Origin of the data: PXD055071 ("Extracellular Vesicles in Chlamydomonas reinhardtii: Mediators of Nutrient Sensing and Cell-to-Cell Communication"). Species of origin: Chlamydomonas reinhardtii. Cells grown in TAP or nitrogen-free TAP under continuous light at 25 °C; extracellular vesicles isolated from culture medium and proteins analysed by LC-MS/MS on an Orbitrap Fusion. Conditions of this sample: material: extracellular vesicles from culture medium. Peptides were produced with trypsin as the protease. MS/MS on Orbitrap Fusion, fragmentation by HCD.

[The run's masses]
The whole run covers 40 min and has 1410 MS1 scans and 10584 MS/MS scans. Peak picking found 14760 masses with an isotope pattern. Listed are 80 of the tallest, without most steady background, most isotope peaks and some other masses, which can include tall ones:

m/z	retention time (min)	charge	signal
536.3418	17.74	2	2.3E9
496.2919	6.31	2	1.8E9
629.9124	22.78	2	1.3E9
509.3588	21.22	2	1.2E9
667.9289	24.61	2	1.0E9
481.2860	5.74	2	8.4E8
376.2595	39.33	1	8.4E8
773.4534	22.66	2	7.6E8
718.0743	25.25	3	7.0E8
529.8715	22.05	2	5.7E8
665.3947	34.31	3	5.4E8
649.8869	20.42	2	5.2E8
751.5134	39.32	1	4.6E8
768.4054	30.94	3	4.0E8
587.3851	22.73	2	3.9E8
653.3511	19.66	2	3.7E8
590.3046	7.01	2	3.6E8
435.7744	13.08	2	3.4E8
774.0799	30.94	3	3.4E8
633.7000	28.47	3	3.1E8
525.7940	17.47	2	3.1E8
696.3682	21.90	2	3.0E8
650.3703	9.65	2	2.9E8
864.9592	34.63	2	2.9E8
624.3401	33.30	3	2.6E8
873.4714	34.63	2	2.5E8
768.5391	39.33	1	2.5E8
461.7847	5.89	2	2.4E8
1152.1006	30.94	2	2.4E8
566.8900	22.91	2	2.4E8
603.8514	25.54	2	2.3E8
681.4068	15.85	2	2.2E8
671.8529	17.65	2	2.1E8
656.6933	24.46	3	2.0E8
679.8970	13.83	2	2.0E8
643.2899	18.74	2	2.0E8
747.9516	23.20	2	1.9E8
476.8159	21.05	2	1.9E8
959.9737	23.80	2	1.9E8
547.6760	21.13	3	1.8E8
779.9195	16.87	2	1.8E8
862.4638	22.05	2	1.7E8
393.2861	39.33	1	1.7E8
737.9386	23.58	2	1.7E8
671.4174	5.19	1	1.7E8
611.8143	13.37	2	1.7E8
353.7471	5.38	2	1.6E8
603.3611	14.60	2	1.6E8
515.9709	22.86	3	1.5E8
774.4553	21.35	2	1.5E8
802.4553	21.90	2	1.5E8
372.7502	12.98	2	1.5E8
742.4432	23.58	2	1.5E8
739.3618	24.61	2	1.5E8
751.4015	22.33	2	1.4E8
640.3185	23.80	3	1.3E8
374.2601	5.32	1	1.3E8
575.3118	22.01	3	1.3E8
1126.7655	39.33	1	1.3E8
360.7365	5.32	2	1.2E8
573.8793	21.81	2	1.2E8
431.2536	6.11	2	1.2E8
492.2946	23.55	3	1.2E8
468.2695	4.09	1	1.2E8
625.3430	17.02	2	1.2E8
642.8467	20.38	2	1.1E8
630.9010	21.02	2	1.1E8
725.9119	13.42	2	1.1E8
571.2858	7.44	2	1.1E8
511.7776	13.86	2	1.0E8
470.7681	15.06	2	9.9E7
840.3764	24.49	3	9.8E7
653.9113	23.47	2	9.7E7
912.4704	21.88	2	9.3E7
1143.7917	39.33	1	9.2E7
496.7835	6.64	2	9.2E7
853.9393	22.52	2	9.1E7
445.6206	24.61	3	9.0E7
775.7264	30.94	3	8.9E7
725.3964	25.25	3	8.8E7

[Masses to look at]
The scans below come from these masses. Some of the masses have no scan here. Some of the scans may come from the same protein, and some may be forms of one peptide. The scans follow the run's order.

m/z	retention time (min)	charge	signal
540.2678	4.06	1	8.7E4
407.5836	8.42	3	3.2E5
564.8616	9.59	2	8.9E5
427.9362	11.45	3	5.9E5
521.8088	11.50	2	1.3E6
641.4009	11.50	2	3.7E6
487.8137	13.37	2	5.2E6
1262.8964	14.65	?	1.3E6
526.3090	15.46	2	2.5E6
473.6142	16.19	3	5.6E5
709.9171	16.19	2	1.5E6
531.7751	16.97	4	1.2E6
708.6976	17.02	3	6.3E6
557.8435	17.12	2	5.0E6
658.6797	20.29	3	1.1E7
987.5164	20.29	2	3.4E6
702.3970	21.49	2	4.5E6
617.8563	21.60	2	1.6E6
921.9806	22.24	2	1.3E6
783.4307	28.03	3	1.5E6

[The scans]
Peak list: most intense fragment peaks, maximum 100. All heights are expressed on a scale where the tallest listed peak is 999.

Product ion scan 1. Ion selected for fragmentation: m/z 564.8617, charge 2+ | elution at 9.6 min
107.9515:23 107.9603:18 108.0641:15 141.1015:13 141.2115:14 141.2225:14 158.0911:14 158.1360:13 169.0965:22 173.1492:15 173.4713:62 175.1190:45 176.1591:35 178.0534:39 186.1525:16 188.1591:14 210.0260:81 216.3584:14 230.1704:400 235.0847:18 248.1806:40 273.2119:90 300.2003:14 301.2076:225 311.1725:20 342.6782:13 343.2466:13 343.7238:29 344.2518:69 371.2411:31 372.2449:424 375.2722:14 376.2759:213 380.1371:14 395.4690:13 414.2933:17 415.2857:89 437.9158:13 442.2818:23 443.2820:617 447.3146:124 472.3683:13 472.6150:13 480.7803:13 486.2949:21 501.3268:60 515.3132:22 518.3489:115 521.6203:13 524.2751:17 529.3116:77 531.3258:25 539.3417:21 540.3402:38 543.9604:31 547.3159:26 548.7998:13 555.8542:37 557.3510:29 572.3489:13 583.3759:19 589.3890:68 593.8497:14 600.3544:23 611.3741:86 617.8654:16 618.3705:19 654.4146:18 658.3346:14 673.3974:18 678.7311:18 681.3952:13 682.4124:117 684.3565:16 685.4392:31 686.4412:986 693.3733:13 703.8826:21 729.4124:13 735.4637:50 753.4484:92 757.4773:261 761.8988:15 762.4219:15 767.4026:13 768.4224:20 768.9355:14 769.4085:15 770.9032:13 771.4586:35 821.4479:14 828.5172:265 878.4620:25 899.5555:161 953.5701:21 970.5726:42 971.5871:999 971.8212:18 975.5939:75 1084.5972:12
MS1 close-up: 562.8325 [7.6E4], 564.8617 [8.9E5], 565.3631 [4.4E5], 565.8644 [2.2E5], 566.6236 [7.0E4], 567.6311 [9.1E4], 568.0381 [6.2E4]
Marked peaks: 376.2759 [y1 +K[TMT6plex]], 447.3146 [y2 +A], 518.3489 [y3 +A], 589.3890 [y4 +A], 686.4412 [y5 +P], 343.7238 [y5++], 757.4773 [y6 +A], 828.5172 [y7 +A], 301.2076 [b1 +[TMT6plex]-A], 372.2449 [b2 +A], 443.2820 [b3 +A], 540.3402 [b4 +P], 611.3741 [b5 +A], 682.4124 [b6 +A], 753.4484 [b7 +A], 501.3268 [y3-NH3], 273.2119 [a1], 344.2518 [a2], 415.2857 [a3], 583.3759 [a5], 654.4146 [a6], 555.8542 [parent-H2O++], 141.1015 [internal-AP-CO], 169.0965 [internal-AP], 311.1725 [internal-AAPA], 230.1704 [tag ion]
Candidate: [TMT6plex]-AAAPAAAK[TMT6plex]
How sure: 0.99

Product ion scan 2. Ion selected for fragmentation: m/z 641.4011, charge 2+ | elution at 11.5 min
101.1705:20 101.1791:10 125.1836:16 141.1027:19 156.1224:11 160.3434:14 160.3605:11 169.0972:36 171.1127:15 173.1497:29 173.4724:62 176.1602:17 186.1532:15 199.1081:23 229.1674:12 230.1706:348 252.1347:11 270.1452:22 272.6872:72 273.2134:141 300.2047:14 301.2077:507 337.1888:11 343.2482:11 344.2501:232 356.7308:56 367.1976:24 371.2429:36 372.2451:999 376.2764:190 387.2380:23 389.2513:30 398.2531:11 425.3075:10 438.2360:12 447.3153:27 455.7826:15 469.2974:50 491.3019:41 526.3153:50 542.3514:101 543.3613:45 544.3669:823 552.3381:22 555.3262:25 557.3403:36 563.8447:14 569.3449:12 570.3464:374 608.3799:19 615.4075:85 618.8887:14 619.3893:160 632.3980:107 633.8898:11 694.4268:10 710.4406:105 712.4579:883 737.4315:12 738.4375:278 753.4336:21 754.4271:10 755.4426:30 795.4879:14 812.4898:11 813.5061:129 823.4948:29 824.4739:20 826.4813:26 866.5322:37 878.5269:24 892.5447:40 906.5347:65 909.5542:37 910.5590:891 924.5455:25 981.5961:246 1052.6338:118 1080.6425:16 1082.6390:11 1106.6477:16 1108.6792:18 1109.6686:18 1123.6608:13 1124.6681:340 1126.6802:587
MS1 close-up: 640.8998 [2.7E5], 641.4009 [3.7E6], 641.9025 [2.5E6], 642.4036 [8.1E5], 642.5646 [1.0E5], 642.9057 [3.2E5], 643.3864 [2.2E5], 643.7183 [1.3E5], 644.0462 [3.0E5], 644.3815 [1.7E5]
Marked peaks: 376.2764 [y1 +K[TMT6plex]], 447.3153 [y2 +A], 544.3669 [y3 +P], 615.4075 [y4 +A], 712.4579 [y5 +P], 356.7308 [y5++], 813.5061 [y6 +T], 910.5590 [y7 +P], 455.7826 [y7++], 981.5961 [y8 +A], 491.3019 [y8++], 301.2077 [b1 +[TMT6plex]-A], 372.2451 [b2 +A], 469.2974 [b3 +P], 570.3464 [b4 +T], 738.4375 [b6 +PA], 906.5347 [b8 +PA], 795.4879 [y6-H2O], 398.2531 [y6-H2O++], 892.5447 [y7-H2O], 552.3381 [b4-H2O], 273.2134 [a1], 344.2501 [a2], 542.3514 [a4], 710.4406 [a6], 878.5269 [a8], 632.3980 [parent-H2O++], 141.1027 [internal-AP-CO], 169.0972 [internal-AP], 171.1127 [internal-PT-CO], 199.1081 [internal-PT], 252.1347 [internal-APT-H2O], 270.1452 [internal-APT], 337.1888 [internal-PAPA], 367.1976 [internal-APTP], 230.1706 [tag ion]
Candidate: [TMT6plex]-AAPTPAPAK[TMT6plex]
How sure: 0.99

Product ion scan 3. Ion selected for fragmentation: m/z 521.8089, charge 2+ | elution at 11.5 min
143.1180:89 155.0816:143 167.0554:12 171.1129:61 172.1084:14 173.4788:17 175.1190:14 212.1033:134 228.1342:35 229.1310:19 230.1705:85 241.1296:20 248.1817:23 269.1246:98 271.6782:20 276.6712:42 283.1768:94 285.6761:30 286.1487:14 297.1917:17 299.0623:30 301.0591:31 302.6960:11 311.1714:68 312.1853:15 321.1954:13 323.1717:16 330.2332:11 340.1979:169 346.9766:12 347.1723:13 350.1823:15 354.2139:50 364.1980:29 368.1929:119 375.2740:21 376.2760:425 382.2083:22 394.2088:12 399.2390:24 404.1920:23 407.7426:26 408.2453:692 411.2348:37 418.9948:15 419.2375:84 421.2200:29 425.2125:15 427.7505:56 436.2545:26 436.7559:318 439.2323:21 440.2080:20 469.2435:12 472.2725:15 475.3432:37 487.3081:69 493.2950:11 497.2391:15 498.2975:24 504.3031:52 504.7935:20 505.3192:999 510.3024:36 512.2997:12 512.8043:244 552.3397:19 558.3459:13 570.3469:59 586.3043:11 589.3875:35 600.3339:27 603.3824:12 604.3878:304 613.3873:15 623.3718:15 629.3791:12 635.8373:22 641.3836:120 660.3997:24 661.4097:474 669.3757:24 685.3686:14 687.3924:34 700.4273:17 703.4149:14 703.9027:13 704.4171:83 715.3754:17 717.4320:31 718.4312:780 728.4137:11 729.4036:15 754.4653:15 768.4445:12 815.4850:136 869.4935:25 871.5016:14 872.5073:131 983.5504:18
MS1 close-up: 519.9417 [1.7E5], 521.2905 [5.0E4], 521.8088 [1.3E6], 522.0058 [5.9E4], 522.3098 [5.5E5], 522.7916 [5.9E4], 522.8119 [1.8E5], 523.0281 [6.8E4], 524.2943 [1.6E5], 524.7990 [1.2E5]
Marked peaks: 376.2760 [y1 +K[TMT6plex]], 505.3192 [y2 +E], 604.3878 [y3 +V], 661.4097 [y4 +G], 718.4312 [y5 +G], 815.4850 [y6 +P], 408.2453 [y6++], 872.5073 [y7 +G], 436.7559 [y7++], 493.2950 [y8++ +L], 171.1129 [b2 +GL], 228.1342 [b3 +G], 382.2083 [b5 +PG], 439.2323 [b6 +G], 487.3081 [y2-H2O], 399.2390 [y6-H2O++], 427.7505 [y7-H2O++], 364.1980 [b5-H2O], 421.2200 [b6-H2O], 143.1180 [a2], 354.2139 [a5], 411.2348 [a6], 512.8043 [parent-H2O++], 155.0816 [internal-GP], 212.1033 [internal-GPG], 269.1246 [internal-GPGG], 311.1714 [internal-PGGV], 230.1705 [tag ion]
Candidate: GLGPGGVEK[TMT6plex]
How sure: 0.99

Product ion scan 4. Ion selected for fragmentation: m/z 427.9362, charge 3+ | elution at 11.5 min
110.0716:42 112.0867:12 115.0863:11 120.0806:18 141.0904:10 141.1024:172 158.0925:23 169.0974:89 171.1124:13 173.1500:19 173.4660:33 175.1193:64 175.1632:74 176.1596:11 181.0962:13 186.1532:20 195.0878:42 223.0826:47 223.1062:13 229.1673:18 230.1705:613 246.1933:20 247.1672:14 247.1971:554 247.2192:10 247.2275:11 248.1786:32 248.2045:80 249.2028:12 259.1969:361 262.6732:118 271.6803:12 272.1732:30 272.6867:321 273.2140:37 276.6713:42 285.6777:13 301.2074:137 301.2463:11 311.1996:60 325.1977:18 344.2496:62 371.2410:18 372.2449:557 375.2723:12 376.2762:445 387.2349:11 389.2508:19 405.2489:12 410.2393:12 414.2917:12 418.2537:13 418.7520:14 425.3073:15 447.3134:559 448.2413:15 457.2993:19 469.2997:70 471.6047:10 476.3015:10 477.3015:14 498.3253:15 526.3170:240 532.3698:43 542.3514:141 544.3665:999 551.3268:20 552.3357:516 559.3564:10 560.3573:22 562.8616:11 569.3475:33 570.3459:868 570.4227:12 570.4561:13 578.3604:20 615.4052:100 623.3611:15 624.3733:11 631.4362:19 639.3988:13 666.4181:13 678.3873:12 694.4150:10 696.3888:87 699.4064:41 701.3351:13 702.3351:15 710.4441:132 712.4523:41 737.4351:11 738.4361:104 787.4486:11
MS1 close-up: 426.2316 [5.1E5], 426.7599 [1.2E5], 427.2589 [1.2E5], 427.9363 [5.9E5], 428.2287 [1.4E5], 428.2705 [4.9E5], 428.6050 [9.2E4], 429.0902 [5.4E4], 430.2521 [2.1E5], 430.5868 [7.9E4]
Same neutral mass as scan 2, in a different charge state and at about the same time. Recurring here: that scan's b3, b4, b6, y1, y2, y3, y4 and y5.
Marked peaks: 376.2762 [y1 +K[TMT6plex]], 447.3134 [y2 +A], 544.3665 [y3 +P], 272.6867 [y3++], 615.4052 [y4 +A], 712.4523 [y5 +P], 301.2074 [b1 +[TMT6plex]-A], 372.2449 [b2 +A], 469.2997 [b3 +P], 570.3459 [b4 +T], 738.4361 [b6 +PA], 552.3357 [b4-H2O], 273.2140 [a1], 344.2496 [a2], 542.3514 [a4], 710.4441 [a6], 141.1024 [internal-AP-CO], 169.0974 [internal-AP], 230.1705 [tag ion]
Candidate: [TMT6plex]-AAPTPAPAK[TMT6plex]
How sure: 0.99

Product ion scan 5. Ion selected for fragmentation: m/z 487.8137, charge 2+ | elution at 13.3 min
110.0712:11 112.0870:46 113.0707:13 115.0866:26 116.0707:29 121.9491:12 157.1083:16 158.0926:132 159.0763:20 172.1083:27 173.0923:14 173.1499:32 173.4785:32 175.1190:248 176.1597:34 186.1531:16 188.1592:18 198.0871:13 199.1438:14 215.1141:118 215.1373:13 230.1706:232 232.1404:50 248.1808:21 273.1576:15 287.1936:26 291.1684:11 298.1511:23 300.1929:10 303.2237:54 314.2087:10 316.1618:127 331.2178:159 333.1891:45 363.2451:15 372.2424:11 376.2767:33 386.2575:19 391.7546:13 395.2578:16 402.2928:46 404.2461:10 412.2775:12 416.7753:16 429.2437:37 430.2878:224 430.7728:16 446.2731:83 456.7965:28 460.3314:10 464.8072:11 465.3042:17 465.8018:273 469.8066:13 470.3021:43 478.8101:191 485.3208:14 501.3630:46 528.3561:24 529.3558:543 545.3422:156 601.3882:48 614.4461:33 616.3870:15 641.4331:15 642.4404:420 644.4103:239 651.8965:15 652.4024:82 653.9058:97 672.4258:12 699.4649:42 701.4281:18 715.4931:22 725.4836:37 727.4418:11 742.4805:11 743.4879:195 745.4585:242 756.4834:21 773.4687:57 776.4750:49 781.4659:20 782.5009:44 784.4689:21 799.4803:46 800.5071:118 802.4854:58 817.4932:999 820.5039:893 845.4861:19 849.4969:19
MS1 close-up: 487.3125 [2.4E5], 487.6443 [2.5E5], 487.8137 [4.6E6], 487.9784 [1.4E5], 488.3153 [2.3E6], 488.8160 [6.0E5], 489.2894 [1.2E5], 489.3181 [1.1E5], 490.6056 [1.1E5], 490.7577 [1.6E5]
Marked peaks: 175.1190 [y1 +R], 232.1404 [y2 +G], 333.1891 [y3 +T], 446.2731 [y4 +L], 545.3422 [y5 +V], 644.4103 [y6 +V], 331.2178 [b1 +[TMT6plex]-T], 430.2878 [b2 +V], 529.3558 [b3 +V], 642.4404 [b4 +L], 743.4879 [b5 +T], 800.5071 [b6 +G], 157.1083 [y1-H2O], 158.0926 [y1-NH3], 215.1141 [y2-NH3], 316.1618 [y3-NH3], 429.2437 [y4-NH3], 412.2775 [b2-H2O], 725.4836 [b5-H2O], 782.5009 [b6-H2O], 303.2237 [a1], 402.2928 [a2], 501.3630 [a3], 614.4461 [a4], 715.4931 [a5], 478.8101 [parent-H2O++], 159.0763 [internal-TG], 199.1438 [internal-VV], 215.1373 [internal-LT], 314.2087 [internal-VLT], 112.0870 [immonium R-NH3], 230.1706 [tag ion]
Candidate: [TMT6plex]-TVVLTGR
How sure: 0.99

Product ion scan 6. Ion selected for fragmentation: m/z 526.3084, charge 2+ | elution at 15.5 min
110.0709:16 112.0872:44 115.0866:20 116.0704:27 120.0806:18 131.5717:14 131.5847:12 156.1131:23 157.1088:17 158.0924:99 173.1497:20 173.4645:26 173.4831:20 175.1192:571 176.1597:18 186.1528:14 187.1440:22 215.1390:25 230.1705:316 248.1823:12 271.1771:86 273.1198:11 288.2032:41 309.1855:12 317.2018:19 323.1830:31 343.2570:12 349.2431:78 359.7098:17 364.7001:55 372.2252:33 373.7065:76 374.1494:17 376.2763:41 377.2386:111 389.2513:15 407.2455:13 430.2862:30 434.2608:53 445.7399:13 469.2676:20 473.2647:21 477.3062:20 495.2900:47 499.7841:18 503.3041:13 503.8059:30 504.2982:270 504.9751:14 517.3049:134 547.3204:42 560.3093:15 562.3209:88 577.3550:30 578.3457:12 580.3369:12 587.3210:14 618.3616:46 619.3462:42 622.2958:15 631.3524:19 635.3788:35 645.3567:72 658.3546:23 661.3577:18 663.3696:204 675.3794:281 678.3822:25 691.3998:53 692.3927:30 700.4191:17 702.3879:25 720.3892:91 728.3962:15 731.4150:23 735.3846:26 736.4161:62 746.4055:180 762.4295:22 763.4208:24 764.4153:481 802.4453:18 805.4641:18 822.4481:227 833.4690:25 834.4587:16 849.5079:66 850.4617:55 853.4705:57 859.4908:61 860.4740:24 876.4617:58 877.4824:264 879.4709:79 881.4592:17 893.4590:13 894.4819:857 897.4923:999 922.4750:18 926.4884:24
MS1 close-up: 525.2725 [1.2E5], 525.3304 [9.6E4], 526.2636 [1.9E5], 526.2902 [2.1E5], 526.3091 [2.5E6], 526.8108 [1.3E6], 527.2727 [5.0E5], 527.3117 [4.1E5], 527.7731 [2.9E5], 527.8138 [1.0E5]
Marked peaks: 175.1192 [y1 +R], 288.2032 [y2 +L], 389.2513 [y3 +T], 547.3204 [y5 +GT], 618.3616 [y6 +A], 675.3794 [y7 +G], 377.2386 [b1 +[TMT6plex]-F], 434.2608 [b2 +G], 562.3209 [b4 +AG], 663.3696 [b5 +T], 764.4153 [b6 +T], 157.1088 [y1-H2O], 158.0924 [y1-NH3], 271.1771 [y2-NH3], 372.2252 [y3-NH3], 658.3546 [y7-NH3], 645.3567 [b5-H2O], 746.4055 [b6-H2O], 859.4908 [b7-H2O], 349.2431 [a1], 477.3062 [a3], 736.4161 [a6], 517.3049 [parent-H2O++], 112.0872 [immonium R-NH3], 120.0806 [immonium F], 230.1705 [tag ion]
Candidate: [TMT6plex]-FGAGTTLR
How sure: 0.99
Another precursor seems to contribute: [TMT6plex]-SLFNADR (2+), giving 430.2862 [b2], 577.3550 [b3], 622.2958 [y5], 691.3998 [b4], 735.3846 [y6]

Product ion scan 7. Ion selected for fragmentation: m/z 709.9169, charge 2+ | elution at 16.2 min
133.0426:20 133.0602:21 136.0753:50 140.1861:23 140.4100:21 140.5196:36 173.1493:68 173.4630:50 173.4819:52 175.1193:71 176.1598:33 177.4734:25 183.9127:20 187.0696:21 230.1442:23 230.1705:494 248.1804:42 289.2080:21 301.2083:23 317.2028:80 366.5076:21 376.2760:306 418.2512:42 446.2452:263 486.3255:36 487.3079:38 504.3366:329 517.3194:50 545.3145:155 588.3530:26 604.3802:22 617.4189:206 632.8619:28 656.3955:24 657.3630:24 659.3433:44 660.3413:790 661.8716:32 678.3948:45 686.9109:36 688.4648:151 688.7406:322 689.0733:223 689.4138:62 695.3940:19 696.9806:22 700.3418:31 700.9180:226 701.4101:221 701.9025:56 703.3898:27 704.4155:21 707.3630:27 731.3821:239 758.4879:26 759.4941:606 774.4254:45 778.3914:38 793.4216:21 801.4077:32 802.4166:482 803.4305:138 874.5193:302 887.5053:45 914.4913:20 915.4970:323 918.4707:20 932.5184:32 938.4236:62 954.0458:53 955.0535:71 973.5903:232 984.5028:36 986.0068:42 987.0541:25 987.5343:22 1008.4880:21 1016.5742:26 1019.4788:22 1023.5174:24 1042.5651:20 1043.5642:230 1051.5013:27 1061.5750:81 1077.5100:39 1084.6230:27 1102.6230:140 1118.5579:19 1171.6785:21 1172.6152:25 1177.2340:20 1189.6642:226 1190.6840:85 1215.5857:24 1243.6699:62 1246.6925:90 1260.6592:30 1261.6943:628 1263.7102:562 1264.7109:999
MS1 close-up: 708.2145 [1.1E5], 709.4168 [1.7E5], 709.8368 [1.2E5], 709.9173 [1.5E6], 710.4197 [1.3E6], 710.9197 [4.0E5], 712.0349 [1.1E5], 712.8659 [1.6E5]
Marked peaks: 376.2760 [y1 +K[TMT6plex]], 504.3366 [y2 +Q], 617.4189 [y3 +I], 759.4941 [y5 +AA], 874.5193 [y6 +D], 973.5903 [y7 +V], 1102.6230 [y8 +E], 317.2028 [b1 +[TMT6plex]-S], 446.2452 [b2 +E], 545.3145 [b3 +V], 660.3413 [b4 +D], 731.3821 [b5 +A], 802.4166 [b6 +A], 915.4970 [b7 +I], 1043.5642 [b8 +Q], 486.3255 [y2-H2O], 487.3079 [y2-NH3], 1084.6230 [y8-H2O], 289.2080 [a1], 418.2512 [a2], 517.3194 [a3], 774.4254 [a6], 887.5053 [a7], 700.9180 [parent-H2O++], 701.4101 [parent-NH3++], 187.0696 [internal-DA], 230.1705 [tag ion]
Candidate: [TMT6plex]-SEVDAAIQK[TMT6plex]
How sure: 0.99

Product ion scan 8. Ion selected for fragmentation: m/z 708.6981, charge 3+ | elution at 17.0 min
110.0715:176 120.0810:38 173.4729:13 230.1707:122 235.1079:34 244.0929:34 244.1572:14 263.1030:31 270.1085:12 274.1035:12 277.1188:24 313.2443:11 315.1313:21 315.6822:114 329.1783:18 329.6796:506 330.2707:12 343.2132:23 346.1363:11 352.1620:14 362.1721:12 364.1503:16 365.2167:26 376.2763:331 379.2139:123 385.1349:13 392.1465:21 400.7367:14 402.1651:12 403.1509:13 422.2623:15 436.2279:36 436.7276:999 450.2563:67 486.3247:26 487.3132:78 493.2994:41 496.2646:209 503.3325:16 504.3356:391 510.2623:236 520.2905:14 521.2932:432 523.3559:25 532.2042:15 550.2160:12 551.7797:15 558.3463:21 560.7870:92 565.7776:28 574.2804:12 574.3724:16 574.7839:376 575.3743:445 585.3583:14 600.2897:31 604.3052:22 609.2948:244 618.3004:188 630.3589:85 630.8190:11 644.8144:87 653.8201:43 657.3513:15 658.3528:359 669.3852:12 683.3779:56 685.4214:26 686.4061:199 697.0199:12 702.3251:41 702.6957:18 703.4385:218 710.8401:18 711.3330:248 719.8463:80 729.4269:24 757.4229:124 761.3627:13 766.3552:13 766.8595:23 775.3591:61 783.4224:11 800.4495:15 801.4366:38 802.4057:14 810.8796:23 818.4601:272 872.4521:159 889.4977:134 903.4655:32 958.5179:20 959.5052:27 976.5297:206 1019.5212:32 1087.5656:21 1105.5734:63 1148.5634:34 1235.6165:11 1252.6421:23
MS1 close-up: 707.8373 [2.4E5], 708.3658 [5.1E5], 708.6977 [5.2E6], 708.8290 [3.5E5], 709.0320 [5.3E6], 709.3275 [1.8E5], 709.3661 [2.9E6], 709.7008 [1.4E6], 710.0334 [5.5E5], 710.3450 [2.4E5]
Marked peaks: 376.2763 [y1 +K[TMT6plex]], 504.3356 [y2 +Q], 575.3743 [y3 +A], 703.4385 [y4 +Q], 818.4601 [y5 +D], 889.4977 [y6 +A], 976.5297 [y7 +S], 1105.5734 [y8 +E], 1252.6421 [y9 +F], 802.4057 [y12++ +HVD], 450.2563 [b2 +[TMT6plex]-GY], 521.2932 [b3 +A], 658.3528 [b4 +H], 329.6796 [b4++], 757.4229 [b5 +V], 379.2139 [b5++], 872.4521 [b6 +D], 436.7276 [b6++], 1019.5212 [b7 +F], 510.2623 [b7++], 1148.5634 [b8 +E], 574.7839 [b8++], 618.3004 [b9++ +S], 653.8201 [b10++ +A], 711.3330 [b11++ +D], 775.3591 [b12++ +Q], 810.8796 [b13++ +A], 486.3247 [y2-H2O], 487.3132 [y2-NH3], 244.1572 [y2-NH3++], 558.3463 [y3-NH3], 685.4214 [y4-H2O], 686.4061 [y4-NH3], 800.4495 [y5-H2O], 801.4366 [y5-NH3], 958.5179 [y7-H2O], 959.5052 [y7-NH3], 1087.5656 [y8-H2O], 1235.6165 [y9-NH3], 565.7776 [b8-H2O++], 609.2948 [b9-H2O++], 644.8144 [b10-H2O++], 702.3251 [b11-H2O++], 766.3552 [b12-H2O++], 422.2623 [a2], 493.2994 [a3], 630.3589 [a4], 729.4269 [a5], 702.6957 [parent-H2O+++], 235.1079 [internal-YA], 244.0929 [internal-DQ], 263.1030 [internal-DF], 274.1035 [internal-SAD], 277.1188 [internal-FE], 315.1313 [internal-ADQ], 352.1620 [internal-HVD], 362.1721 [internal-VDF], 364.1503 [internal-FES], 392.1465 [internal-DFE], 402.1651 [internal-SADQ], 110.0715 [immonium H], 120.0810 [immonium F], 230.1707 [tag ion], 766.8595 [b12-H2O++ M+1]
Candidate: [TMT6plex]-GYAHVDFESADQAQK[TMT6plex]
How sure: 0.99

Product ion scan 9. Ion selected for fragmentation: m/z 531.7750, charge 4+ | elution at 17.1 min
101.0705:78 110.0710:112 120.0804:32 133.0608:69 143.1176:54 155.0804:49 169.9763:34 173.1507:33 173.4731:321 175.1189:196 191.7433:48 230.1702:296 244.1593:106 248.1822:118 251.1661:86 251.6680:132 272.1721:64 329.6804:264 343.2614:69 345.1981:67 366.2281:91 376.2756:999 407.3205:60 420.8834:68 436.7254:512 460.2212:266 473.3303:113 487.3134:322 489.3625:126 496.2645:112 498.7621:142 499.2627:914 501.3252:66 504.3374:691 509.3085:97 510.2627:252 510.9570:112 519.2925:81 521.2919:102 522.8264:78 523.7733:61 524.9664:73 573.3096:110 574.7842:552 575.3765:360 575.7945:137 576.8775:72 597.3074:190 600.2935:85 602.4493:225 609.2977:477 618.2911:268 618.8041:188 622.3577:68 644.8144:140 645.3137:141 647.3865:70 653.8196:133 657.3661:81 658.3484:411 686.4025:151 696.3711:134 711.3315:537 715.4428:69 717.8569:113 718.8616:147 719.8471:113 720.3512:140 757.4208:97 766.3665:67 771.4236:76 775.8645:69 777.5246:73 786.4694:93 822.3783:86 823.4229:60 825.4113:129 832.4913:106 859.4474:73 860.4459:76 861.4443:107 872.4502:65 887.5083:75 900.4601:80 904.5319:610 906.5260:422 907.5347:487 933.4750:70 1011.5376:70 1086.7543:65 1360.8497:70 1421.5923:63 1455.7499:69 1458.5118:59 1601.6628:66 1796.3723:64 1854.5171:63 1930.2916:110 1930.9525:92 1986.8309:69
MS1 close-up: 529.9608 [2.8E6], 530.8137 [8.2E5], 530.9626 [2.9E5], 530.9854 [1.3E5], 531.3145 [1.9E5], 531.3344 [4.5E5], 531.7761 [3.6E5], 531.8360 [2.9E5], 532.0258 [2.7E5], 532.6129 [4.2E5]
Same neutral mass as scan 8, in a different charge state and at about the same time. The peaks in common include scan 8's b7++, b8++, b9++, b10++, b11++, y1, y2 and y3.
Marked peaks: 376.2756 [y1 +K[TMT6plex]], 504.3374 [y2 +Q], 575.3765 [y3 +A], 521.2919 [b3 +[TMT6plex]-GYA], 658.3484 [b4 +H], 329.6804 [b4++], 757.4208 [b5 +V], 872.4502 [b6 +D], 436.7254 [b6++], 510.2627 [b7++ +F], 574.7842 [b8++ +E], 618.2911 [b9++ +S], 653.8196 [b10++ +A], 711.3315 [b11++ +D], 487.3134 [y2-NH3], 244.1593 [y2-NH3++], 686.4025 [y4-NH3], 609.2977 [b9-H2O++], 644.8144 [b10-H2O++], 766.3665 [b12-H2O++], 101.0705 [immonium Q], 110.0710 [immonium H], 120.0804 [immonium F], 230.1702 [tag ion], 645.3137 [b10-H2O++ M+1]
Candidate: [TMT6plex]-GYAHVDFESADQAQK[TMT6plex]
How sure: 0.99
Another precursor seems to contribute: [TMT6plex]-GDAGAGLEVAYSTR (3+), giving 175.1189 [y1], 696.3711 [y6], 771.4236 [b7], 825.4113 [y7], 900.4601 [b8]

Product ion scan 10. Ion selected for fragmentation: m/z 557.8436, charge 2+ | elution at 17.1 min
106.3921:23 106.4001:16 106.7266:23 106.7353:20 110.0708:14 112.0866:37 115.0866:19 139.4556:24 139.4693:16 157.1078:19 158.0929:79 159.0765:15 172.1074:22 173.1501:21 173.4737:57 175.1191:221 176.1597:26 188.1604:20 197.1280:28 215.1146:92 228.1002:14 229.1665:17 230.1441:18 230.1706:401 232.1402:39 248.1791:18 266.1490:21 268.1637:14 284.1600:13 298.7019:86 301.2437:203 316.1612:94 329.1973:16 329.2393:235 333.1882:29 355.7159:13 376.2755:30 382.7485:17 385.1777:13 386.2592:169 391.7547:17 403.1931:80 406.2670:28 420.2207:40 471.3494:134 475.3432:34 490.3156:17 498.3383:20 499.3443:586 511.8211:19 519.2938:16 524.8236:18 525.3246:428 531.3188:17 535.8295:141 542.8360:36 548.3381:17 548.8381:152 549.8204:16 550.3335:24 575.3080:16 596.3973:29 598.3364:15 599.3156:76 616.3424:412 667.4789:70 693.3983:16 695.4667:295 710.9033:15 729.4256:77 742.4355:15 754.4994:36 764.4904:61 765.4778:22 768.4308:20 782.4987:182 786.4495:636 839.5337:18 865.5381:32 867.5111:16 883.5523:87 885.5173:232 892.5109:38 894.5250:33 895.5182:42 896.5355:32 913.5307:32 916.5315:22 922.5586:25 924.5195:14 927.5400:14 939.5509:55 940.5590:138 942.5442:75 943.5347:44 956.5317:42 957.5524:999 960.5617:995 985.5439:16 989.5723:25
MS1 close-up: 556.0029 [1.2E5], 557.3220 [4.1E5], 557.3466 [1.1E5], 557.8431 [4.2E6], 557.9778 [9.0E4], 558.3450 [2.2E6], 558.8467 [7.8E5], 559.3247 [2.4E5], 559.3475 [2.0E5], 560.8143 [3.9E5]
Marked peaks: 175.1191 [y1 +R], 232.1402 [y2 +G], 333.1882 [y3 +T], 420.2207 [y4 +S], 519.2938 [y5 +V], 616.3424 [y6 +P], 729.4256 [y7 +L], 786.4495 [y8 +G], 329.2393 [b1 +[TMT6plex]-V], 386.2592 [b2 +G], 499.3443 [b3 +L], 596.3973 [b4 +P], 695.4667 [b5 +V], 782.4987 [b6 +S], 883.5523 [b7 +T], 940.5590 [b8 +G], 157.1078 [y1-H2O], 158.0929 [y1-NH3], 215.1146 [y2-NH3], 316.1612 [y3-NH3], 403.1931 [y4-NH3], 598.3364 [y6-H2O], 599.3156 [y6-NH3], 768.4308 [y8-H2O], 764.4904 [b6-H2O], 865.5381 [b7-H2O], 922.5586 [b8-H2O], 301.2437 [a1], 471.3494 [a3], 754.4994 [a6], 548.8381 [parent-H2O++], 159.0765 [internal-TG], 197.1280 [internal-PV], 266.1490 [internal-PVS-H2O], 268.1637 [internal-GLP], 284.1600 [internal-PVS], 112.0866 [immonium R-NH3], 230.1706 [tag ion]
Candidate: [TMT6plex]-VGLPVSTGR
How sure: 0.99

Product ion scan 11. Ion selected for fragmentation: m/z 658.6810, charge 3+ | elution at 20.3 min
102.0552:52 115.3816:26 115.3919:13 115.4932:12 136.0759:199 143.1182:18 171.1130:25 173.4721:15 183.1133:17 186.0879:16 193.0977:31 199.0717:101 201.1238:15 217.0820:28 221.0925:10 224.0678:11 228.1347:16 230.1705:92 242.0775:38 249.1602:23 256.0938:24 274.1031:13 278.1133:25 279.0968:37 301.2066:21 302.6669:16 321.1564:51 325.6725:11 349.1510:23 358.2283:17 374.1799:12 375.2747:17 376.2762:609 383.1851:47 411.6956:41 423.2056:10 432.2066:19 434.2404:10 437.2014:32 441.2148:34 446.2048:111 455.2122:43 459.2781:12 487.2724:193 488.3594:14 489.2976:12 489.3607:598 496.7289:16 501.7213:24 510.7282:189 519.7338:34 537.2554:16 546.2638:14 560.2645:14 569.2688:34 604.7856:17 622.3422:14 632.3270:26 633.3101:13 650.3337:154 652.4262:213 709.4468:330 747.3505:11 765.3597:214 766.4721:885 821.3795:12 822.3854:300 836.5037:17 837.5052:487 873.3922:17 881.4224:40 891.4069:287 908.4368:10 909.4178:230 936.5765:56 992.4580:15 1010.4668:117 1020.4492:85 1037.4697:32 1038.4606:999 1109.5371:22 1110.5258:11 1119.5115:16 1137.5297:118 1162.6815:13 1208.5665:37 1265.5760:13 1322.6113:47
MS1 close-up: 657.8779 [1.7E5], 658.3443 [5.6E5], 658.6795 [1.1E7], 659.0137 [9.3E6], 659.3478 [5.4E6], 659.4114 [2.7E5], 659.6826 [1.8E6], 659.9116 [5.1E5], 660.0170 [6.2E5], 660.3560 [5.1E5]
Marked peaks: 376.2762 [y1 +K[TMT6plex]], 489.3607 [y2 +I], 652.4262 [y3 +Y], 709.4468 [y4 +G], 766.4721 [y5 +G], 837.5052 [y6 +A], 936.5765 [y7 +V], 301.2066 [b1 +[TMT6plex]-A], 358.2283 [b2 +G], 487.2724 [b3 +E], 650.3337 [b4 +Y], 765.3597 [b5 +D], 822.3854 [b6 +G], 909.4178 [b7 +S], 1038.4606 [b8 +E], 1137.5297 [b9 +V], 1208.5665 [b10 +A], 1322.6113 [b12 +GG], 632.3270 [b4-H2O], 747.3505 [b5-H2O], 891.4069 [b7-H2O], 1020.4492 [b8-H2O], 1119.5115 [b9-H2O], 459.2781 [a3], 622.3422 [a4], 881.4224 [a7], 1010.4668 [a8], 1109.5371 [a9], 143.1182 [internal-VA-CO], 171.1130 [internal-VA], 186.0879 [internal-AGG], 193.0977 [internal-GY-CO], 199.0717 [internal-SE-H2O], 217.0820 [internal-SE], 221.0925 [internal-GY], 228.1347 [internal-VAG], 256.0938 [internal-GSE-H2O], 274.1031 [internal-GSE], 278.1133 [internal-GGY], 279.0968 [internal-YD], 349.1510 [internal-AGGY], 102.0552 [immonium E], 136.0759 [immonium Y], 230.1705 [tag ion]
Candidate: [TMT6plex]-AGEYDGSEVAGGYIK[TMT6plex]
How sure: 0.99

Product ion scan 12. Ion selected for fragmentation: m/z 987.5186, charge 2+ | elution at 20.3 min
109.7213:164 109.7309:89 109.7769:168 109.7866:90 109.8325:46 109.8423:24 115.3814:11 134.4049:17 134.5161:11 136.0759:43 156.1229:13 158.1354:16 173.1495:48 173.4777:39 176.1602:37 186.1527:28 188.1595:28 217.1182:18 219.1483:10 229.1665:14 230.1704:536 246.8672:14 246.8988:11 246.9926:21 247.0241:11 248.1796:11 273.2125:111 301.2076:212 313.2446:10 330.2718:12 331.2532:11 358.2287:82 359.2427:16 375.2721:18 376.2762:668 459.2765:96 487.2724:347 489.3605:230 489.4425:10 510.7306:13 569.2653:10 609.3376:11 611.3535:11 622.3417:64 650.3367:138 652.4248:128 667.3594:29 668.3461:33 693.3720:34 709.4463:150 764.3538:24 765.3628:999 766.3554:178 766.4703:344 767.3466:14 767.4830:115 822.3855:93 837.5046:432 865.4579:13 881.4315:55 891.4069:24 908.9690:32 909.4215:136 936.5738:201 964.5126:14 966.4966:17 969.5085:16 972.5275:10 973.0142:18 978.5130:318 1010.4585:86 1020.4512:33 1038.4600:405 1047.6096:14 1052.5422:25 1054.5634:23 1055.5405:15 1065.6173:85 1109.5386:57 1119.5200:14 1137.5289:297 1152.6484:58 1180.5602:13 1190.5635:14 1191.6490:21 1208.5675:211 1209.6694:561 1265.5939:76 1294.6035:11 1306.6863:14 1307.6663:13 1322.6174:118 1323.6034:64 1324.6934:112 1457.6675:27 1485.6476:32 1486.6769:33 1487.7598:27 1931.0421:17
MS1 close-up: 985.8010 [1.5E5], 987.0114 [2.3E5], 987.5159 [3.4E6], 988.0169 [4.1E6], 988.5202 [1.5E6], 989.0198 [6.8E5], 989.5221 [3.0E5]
The same neutral mass as scan 11, in a different charge state and at about the same time. Recurring here: that scan's b12, y1, y2, y3, y4, y5, y6 and y7.
Marked peaks: 376.2762 [y1 +K[TMT6plex]], 489.3605 [y2 +I], 652.4248 [y3 +Y], 709.4463 [y4 +G], 766.4703 [y5 +G], 837.5046 [y6 +A], 936.5738 [y7 +V], 1065.6173 [y8 +E], 1152.6484 [y9 +S], 1209.6694 [y10 +G], 1324.6934 [y11 +D], 1487.7598 [y12 +Y], 301.2076 [b1 +[TMT6plex]-A], 358.2287 [b2 +G], 487.2724 [b3 +E], 650.3367 [b4 +Y], 765.3628 [b5 +D], 822.3855 [b6 +G], 909.4215 [b7 +S], 1038.4600 [b8 +E], 1137.5289 [b9 +V], 1208.5675 [b10 +A], 1265.5939 [b11 +G], 1322.6174 [b12 +G], 1047.6096 [y8-H2O], 1191.6490 [y10-H2O], 1306.6863 [y11-H2O], 1307.6663 [y11-NH3], 891.4069 [b7-H2O], 1020.4512 [b8-H2O], 1119.5200 [b9-H2O], 1190.5635 [b10-H2O], 273.2125 [a1], 459.2765 [a3], 622.3417 [a4], 1010.4585 [a8], 1109.5386 [a9], 978.5130 [parent-H2O++], 136.0759 [immonium Y], 230.1704 [tag ion]
Candidate: [TMT6plex]-AGEYDGSEVAGGYIK[TMT6plex]
How sure: 0.99

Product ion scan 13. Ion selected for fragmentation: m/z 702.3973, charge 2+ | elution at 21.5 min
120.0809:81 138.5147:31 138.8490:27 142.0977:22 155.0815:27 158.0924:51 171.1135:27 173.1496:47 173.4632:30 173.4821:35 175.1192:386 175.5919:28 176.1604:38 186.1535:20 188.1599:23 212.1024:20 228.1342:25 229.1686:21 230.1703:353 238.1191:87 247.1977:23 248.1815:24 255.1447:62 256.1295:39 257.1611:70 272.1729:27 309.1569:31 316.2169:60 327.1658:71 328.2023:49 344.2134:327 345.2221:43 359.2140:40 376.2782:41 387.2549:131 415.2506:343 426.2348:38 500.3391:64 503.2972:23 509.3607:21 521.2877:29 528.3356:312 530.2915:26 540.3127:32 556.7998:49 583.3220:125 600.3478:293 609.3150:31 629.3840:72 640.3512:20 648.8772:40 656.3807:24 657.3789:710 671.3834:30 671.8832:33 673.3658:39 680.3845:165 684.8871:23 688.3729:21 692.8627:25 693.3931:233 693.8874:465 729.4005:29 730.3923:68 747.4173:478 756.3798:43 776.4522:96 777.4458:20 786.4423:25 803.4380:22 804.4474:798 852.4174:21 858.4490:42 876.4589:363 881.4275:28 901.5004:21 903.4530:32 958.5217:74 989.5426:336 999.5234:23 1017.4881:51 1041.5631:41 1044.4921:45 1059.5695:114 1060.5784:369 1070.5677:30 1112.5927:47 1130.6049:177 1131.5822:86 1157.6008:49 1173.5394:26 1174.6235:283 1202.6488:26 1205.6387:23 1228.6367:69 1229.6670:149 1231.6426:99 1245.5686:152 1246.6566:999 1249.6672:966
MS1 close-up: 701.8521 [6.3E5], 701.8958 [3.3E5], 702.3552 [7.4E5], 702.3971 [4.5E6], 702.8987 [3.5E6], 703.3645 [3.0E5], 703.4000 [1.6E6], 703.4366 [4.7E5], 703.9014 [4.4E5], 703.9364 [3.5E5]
Marked peaks: 175.1192 [y1 +R], 345.2221 [y3 +AV], 503.2972 [y5 +GT], 600.3478 [y6 +P], 747.4173 [y7 +F], 876.4589 [y8 +E], 989.5426 [y9 +I], 1060.5784 [y10 +A], 344.2134 [b1 +[TMT6plex]-N], 415.2506 [b2 +A], 528.3356 [b3 +I], 657.3789 [b4 +E], 804.4474 [b5 +F], 901.5004 [b6 +P], 958.5217 [b7 +G], 1059.5695 [b8 +T], 1130.6049 [b9 +A], 1229.6670 [b10 +V], 158.0924 [y1-NH3], 257.1611 [y2-NH3], 328.2023 [y3-NH3], 583.3220 [y6-NH3], 729.4005 [y7-H2O], 730.3923 [y7-NH3], 858.4490 [y8-H2O], 640.3512 [b4-NH3], 786.4423 [b5-H2O], 1041.5631 [b8-H2O], 1112.5927 [b9-H2O], 316.2169 [a1], 387.2549 [a2], 500.3391 [a3], 629.3840 [a4], 776.4522 [a5], 693.3931 [parent-H2O++], 693.8874 [parent-NH3++], 155.0815 [internal-PG], 171.1135 [internal-AV], 238.1191 [internal-PGT-H2O], 256.1295 [internal-PGT], 327.1658 [internal-PGTA], 426.2348 [internal-PGTAV], 120.0809 [immonium F], 230.1703 [tag ion]
Candidate: [TMT6plex]-NAIEFPGTAVR
How sure: 0.99

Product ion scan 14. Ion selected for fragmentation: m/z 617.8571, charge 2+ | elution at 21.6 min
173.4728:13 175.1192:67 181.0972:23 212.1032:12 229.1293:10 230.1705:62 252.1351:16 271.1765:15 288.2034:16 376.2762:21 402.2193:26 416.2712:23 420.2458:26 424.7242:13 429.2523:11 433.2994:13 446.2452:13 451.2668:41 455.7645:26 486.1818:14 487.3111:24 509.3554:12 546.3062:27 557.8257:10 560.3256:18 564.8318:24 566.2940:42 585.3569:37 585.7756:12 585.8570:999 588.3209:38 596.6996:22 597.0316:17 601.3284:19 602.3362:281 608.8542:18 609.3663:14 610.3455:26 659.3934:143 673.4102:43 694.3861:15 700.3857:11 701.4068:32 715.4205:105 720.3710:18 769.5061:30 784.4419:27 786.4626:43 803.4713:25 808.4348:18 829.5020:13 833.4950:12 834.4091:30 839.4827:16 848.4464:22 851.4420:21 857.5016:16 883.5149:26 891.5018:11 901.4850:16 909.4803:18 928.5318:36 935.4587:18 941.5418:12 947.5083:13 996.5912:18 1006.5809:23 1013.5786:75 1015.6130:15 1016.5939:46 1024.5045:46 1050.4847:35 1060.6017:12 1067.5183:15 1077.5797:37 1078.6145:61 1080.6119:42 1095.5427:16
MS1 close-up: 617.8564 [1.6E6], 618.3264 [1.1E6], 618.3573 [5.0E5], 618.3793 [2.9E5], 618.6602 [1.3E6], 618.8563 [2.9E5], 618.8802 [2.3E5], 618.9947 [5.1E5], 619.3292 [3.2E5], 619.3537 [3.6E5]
Marked peaks: 175.1192 [y1 +R], 288.2034 [y2 +L], 833.4950 [y7], 402.2193 [b2 +[TMT6plex]-GD], 588.3209 [b4 +SV], 701.4068 [b5 +I], 848.4464 [b6 +M[Oxidation]], 947.5083 [b7 +V], 1060.6017 [b8 +L], 271.1765 [y2-NH3], 784.4419 [b6-CH4SO], 883.5149 [b7-CH4SO], 996.5912 [b8-CH4SO], 560.3256 [a4], 673.4102 [a5], 585.8570 [parent-CH4SO++], 608.8542 [parent-H2O++], 230.1705 [tag ion]
Candidate: [TMT6plex]-GDSVIM[Oxidation]VLR
How sure: 0.90

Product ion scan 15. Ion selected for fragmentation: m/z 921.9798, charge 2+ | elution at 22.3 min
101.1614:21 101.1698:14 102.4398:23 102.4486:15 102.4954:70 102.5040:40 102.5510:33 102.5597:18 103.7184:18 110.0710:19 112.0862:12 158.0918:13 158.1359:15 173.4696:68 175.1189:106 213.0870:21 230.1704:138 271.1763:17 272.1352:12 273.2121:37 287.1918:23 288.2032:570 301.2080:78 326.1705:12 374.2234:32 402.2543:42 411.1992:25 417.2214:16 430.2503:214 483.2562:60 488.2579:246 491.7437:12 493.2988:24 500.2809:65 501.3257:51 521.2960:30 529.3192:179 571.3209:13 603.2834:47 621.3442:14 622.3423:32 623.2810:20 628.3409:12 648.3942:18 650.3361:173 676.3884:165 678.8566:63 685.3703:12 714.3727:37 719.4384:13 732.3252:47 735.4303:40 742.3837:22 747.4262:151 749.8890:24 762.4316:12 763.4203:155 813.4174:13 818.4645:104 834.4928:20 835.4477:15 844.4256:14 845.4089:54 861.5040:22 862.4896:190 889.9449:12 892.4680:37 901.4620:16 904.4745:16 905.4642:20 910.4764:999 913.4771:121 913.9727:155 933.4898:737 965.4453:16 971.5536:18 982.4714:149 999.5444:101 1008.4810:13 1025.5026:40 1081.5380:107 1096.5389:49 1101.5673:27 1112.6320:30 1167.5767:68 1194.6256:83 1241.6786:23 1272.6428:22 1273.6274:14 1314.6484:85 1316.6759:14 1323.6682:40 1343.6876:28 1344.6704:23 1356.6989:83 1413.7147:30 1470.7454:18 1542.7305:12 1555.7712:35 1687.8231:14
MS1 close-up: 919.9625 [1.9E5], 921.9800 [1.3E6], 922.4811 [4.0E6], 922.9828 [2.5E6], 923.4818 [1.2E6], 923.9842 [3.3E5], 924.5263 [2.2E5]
Marked peaks: 175.1189 [y1 +R], 288.2032 [y2 +I], 500.2809 [y4 +PD], 571.3209 [y5 +A], 628.3409 [y6 +G], 685.3703 [y7 +G], 742.3837 [y8 +G], 813.4174 [y9 +A], 910.4764 [y10 +P], 1025.5026 [y11 +D], 1096.5389 [y12 +A], 1167.5767 [y13 +A], 1314.6484 [y14 +F], 1413.7147 [y15 +V], 301.2080 [b1 +[TMT6plex]-A], 430.2503 [b2 +E], 529.3192 [b3 +V], 676.3884 [b4 +F], 747.4262 [b5 +A], 818.4645 [b6 +A], 933.4898 [b7 +D], 1272.6428 [b12], 1343.6876 [b13 +A], 1555.7712 [b15 +PD], 158.0918 [y1-NH3], 271.1763 [y2-NH3], 483.2562 [y4-NH3], 892.4680 [y10-H2O], 1008.4810 [y11-NH3], 273.2121 [a1], 402.2543 [a2], 501.3257 [a3], 648.3942 [a4], 913.4771 [parent-NH3++], 213.0870 [internal-DP], 326.1705 [internal-PDI], 411.1992 [internal-PAGGGA], 112.0862 [immonium R-NH3], 230.1704 [tag ion], 913.9727 [parent-NH3++ M+1]
Candidate: [TMT6plex]-AEVFAADPAGGGAPDIR
How sure: 0.99

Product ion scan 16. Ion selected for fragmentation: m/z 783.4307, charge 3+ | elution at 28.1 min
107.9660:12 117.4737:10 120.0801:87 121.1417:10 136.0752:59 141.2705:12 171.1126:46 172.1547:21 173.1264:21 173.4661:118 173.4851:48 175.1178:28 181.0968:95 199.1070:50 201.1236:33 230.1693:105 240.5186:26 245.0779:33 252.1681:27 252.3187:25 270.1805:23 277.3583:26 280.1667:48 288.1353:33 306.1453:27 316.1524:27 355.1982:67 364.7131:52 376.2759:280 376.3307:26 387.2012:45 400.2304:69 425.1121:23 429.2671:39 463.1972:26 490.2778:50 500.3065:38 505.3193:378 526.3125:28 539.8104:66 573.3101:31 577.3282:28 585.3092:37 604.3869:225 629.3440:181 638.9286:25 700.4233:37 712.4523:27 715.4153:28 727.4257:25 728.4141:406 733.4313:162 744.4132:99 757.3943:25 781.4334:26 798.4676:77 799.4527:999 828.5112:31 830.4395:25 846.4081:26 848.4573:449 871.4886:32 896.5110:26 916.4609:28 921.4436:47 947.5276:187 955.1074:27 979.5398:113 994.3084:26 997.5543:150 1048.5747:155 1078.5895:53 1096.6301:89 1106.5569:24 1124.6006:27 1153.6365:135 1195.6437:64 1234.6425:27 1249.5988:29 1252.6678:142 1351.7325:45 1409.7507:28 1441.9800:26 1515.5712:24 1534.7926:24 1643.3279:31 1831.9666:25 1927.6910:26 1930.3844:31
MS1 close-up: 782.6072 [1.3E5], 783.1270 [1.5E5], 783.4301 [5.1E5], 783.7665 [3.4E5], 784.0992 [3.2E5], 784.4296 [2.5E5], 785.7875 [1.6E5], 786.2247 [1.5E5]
Marked peaks: 376.2759 [y1 +K[TMT6plex]], 505.3193 [y2 +E], 604.3869 [y3 +V], 733.4313 [y4 +E], 848.4573 [y5 +D], 947.5276 [y6 +V], 1048.5747 [y7 +T], 1195.6437 [y8 +F], 1252.6678 [y9 +G], 1351.7325 [y10 +V], 429.2671 [b2 +[TMT6plex]-QA], 500.3065 [b3 +A], 629.3440 [b4 +E], 728.4141 [b5 +V], 799.4527 [b6 +A], 896.5110 [b7 +P], 997.5543 [b8 +T], 1096.6301 [b9 +V], 1153.6365 [b10 +G], 715.4153 [y4-H2O], 830.4395 [y5-H2O], 1831.9666 [y15-NH3], 979.5398 [b8-H2O], 700.4233 [a5], 171.1126 [internal-VA], 181.0968 [internal-PT-H2O], 199.1070 [internal-PT], 201.1236 [internal-TV], 245.0779 [internal-DE], 288.1353 [internal-GFT-H2O], 306.1453 [internal-GFT], 316.1524 [internal-TVD], 355.1982 [internal-PTVG], 120.0801 [immonium F], 230.1693 [tag ion]
Candidate: [TMT6plex]-QAAEVAPTVGFTVDEVEK[TMT6plex]
How sure: 0.98

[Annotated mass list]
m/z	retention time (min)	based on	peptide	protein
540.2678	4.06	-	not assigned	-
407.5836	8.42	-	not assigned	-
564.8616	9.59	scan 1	[TMT6plex]-AAAPAAAK[TMT6plex]	RRM domain-containing protein (A0A2K3DNK6)
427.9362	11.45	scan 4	[TMT6plex]-AAPTPAPAK[TMT6plex]	Uncharacterized protein (A0A2K3CRC2)
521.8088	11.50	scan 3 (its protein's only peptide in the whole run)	GLGPGGVEK[TMT6plex]	Detergent resistant membrane protein-2 (Q1ALD6) (rests on one peptide)
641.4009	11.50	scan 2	[TMT6plex]-AAPTPAPAK[TMT6plex]	Uncharacterized protein (A0A2K3CRC2)
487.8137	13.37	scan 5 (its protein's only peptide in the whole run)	[TMT6plex]-TVVLTGR	Sulfatase N-terminal domain-containing protein (A0A2K3DUM3) (rests on one peptide)
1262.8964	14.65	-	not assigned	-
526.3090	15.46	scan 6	[TMT6plex]-FGAGTTLR	Peptidase S8/S53 domain-containing protein (A0A2K3CUS3)
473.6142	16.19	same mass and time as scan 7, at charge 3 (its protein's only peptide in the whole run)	[TMT6plex]-SEVDAAIQK[TMT6plex]	Glycine--tRNA ligase (A0A2K3DRT1) (rests on one peptide)
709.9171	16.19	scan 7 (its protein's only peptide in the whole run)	[TMT6plex]-SEVDAAIQK[TMT6plex]	Glycine--tRNA ligase (A0A2K3DRT1) (rests on one peptide)
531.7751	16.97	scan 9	[TMT6plex]-GYAHVDFESADQAQK[TMT6plex]	RRM domain-containing protein (A0A2K3DNK6)
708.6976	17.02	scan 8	[TMT6plex]-GYAHVDFESADQAQK[TMT6plex]	RRM domain-containing protein (A0A2K3DNK6)
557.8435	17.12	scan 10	[TMT6plex]-VGLPVSTGR	Peptidase S8/S53 domain-containing protein (A0A2K3CUS3)
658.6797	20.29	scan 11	[TMT6plex]-AGEYDGSEVAGGYIK[TMT6plex]	RRM domain-containing protein (A0A2K3DNK6)
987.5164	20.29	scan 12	[TMT6plex]-AGEYDGSEVAGGYIK[TMT6plex]	RRM domain-containing protein (A0A2K3DNK6)
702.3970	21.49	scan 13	[TMT6plex]-NAIEFPGTAVR	Peptidase S8/S53 domain-containing protein (A0A2K3CUS3)
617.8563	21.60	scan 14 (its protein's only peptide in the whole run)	[TMT6plex]-GDSVIM[Oxidation]VLR	Small nuclear ribonucleoprotein Sm D2 (A8I074) (rests on one peptide)
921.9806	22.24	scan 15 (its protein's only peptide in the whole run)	[TMT6plex]-AEVFAADPAGGGAPDIR	Pherophorin domain-containing protein (A0A2K3D8W3) (rests on one peptide)
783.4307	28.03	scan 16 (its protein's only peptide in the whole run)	[TMT6plex]-QAAEVAPTVGFTVDEVEK[TMT6plex]	ADP-ribosylation factor-like protein 6 (A8JF99) (rests on one peptide)

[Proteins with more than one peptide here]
- Scans 1, 8, 9, 11 and 12: 3 peptides of RRM domain-containing protein (CHLRE_06g275100v5, A0A2K3DNK6). These scans cover residues 164-171, 289-303 and 406-420 of its 519 residues.
- Scans 6, 10 and 13: 3 peptides of Peptidase S8/S53 domain-containing protein (CHLRE_16g685250v5, A0A2K3CUS3). These scans cover residues 549-557, 635-642 and 1469-1479 of its 1532 residues.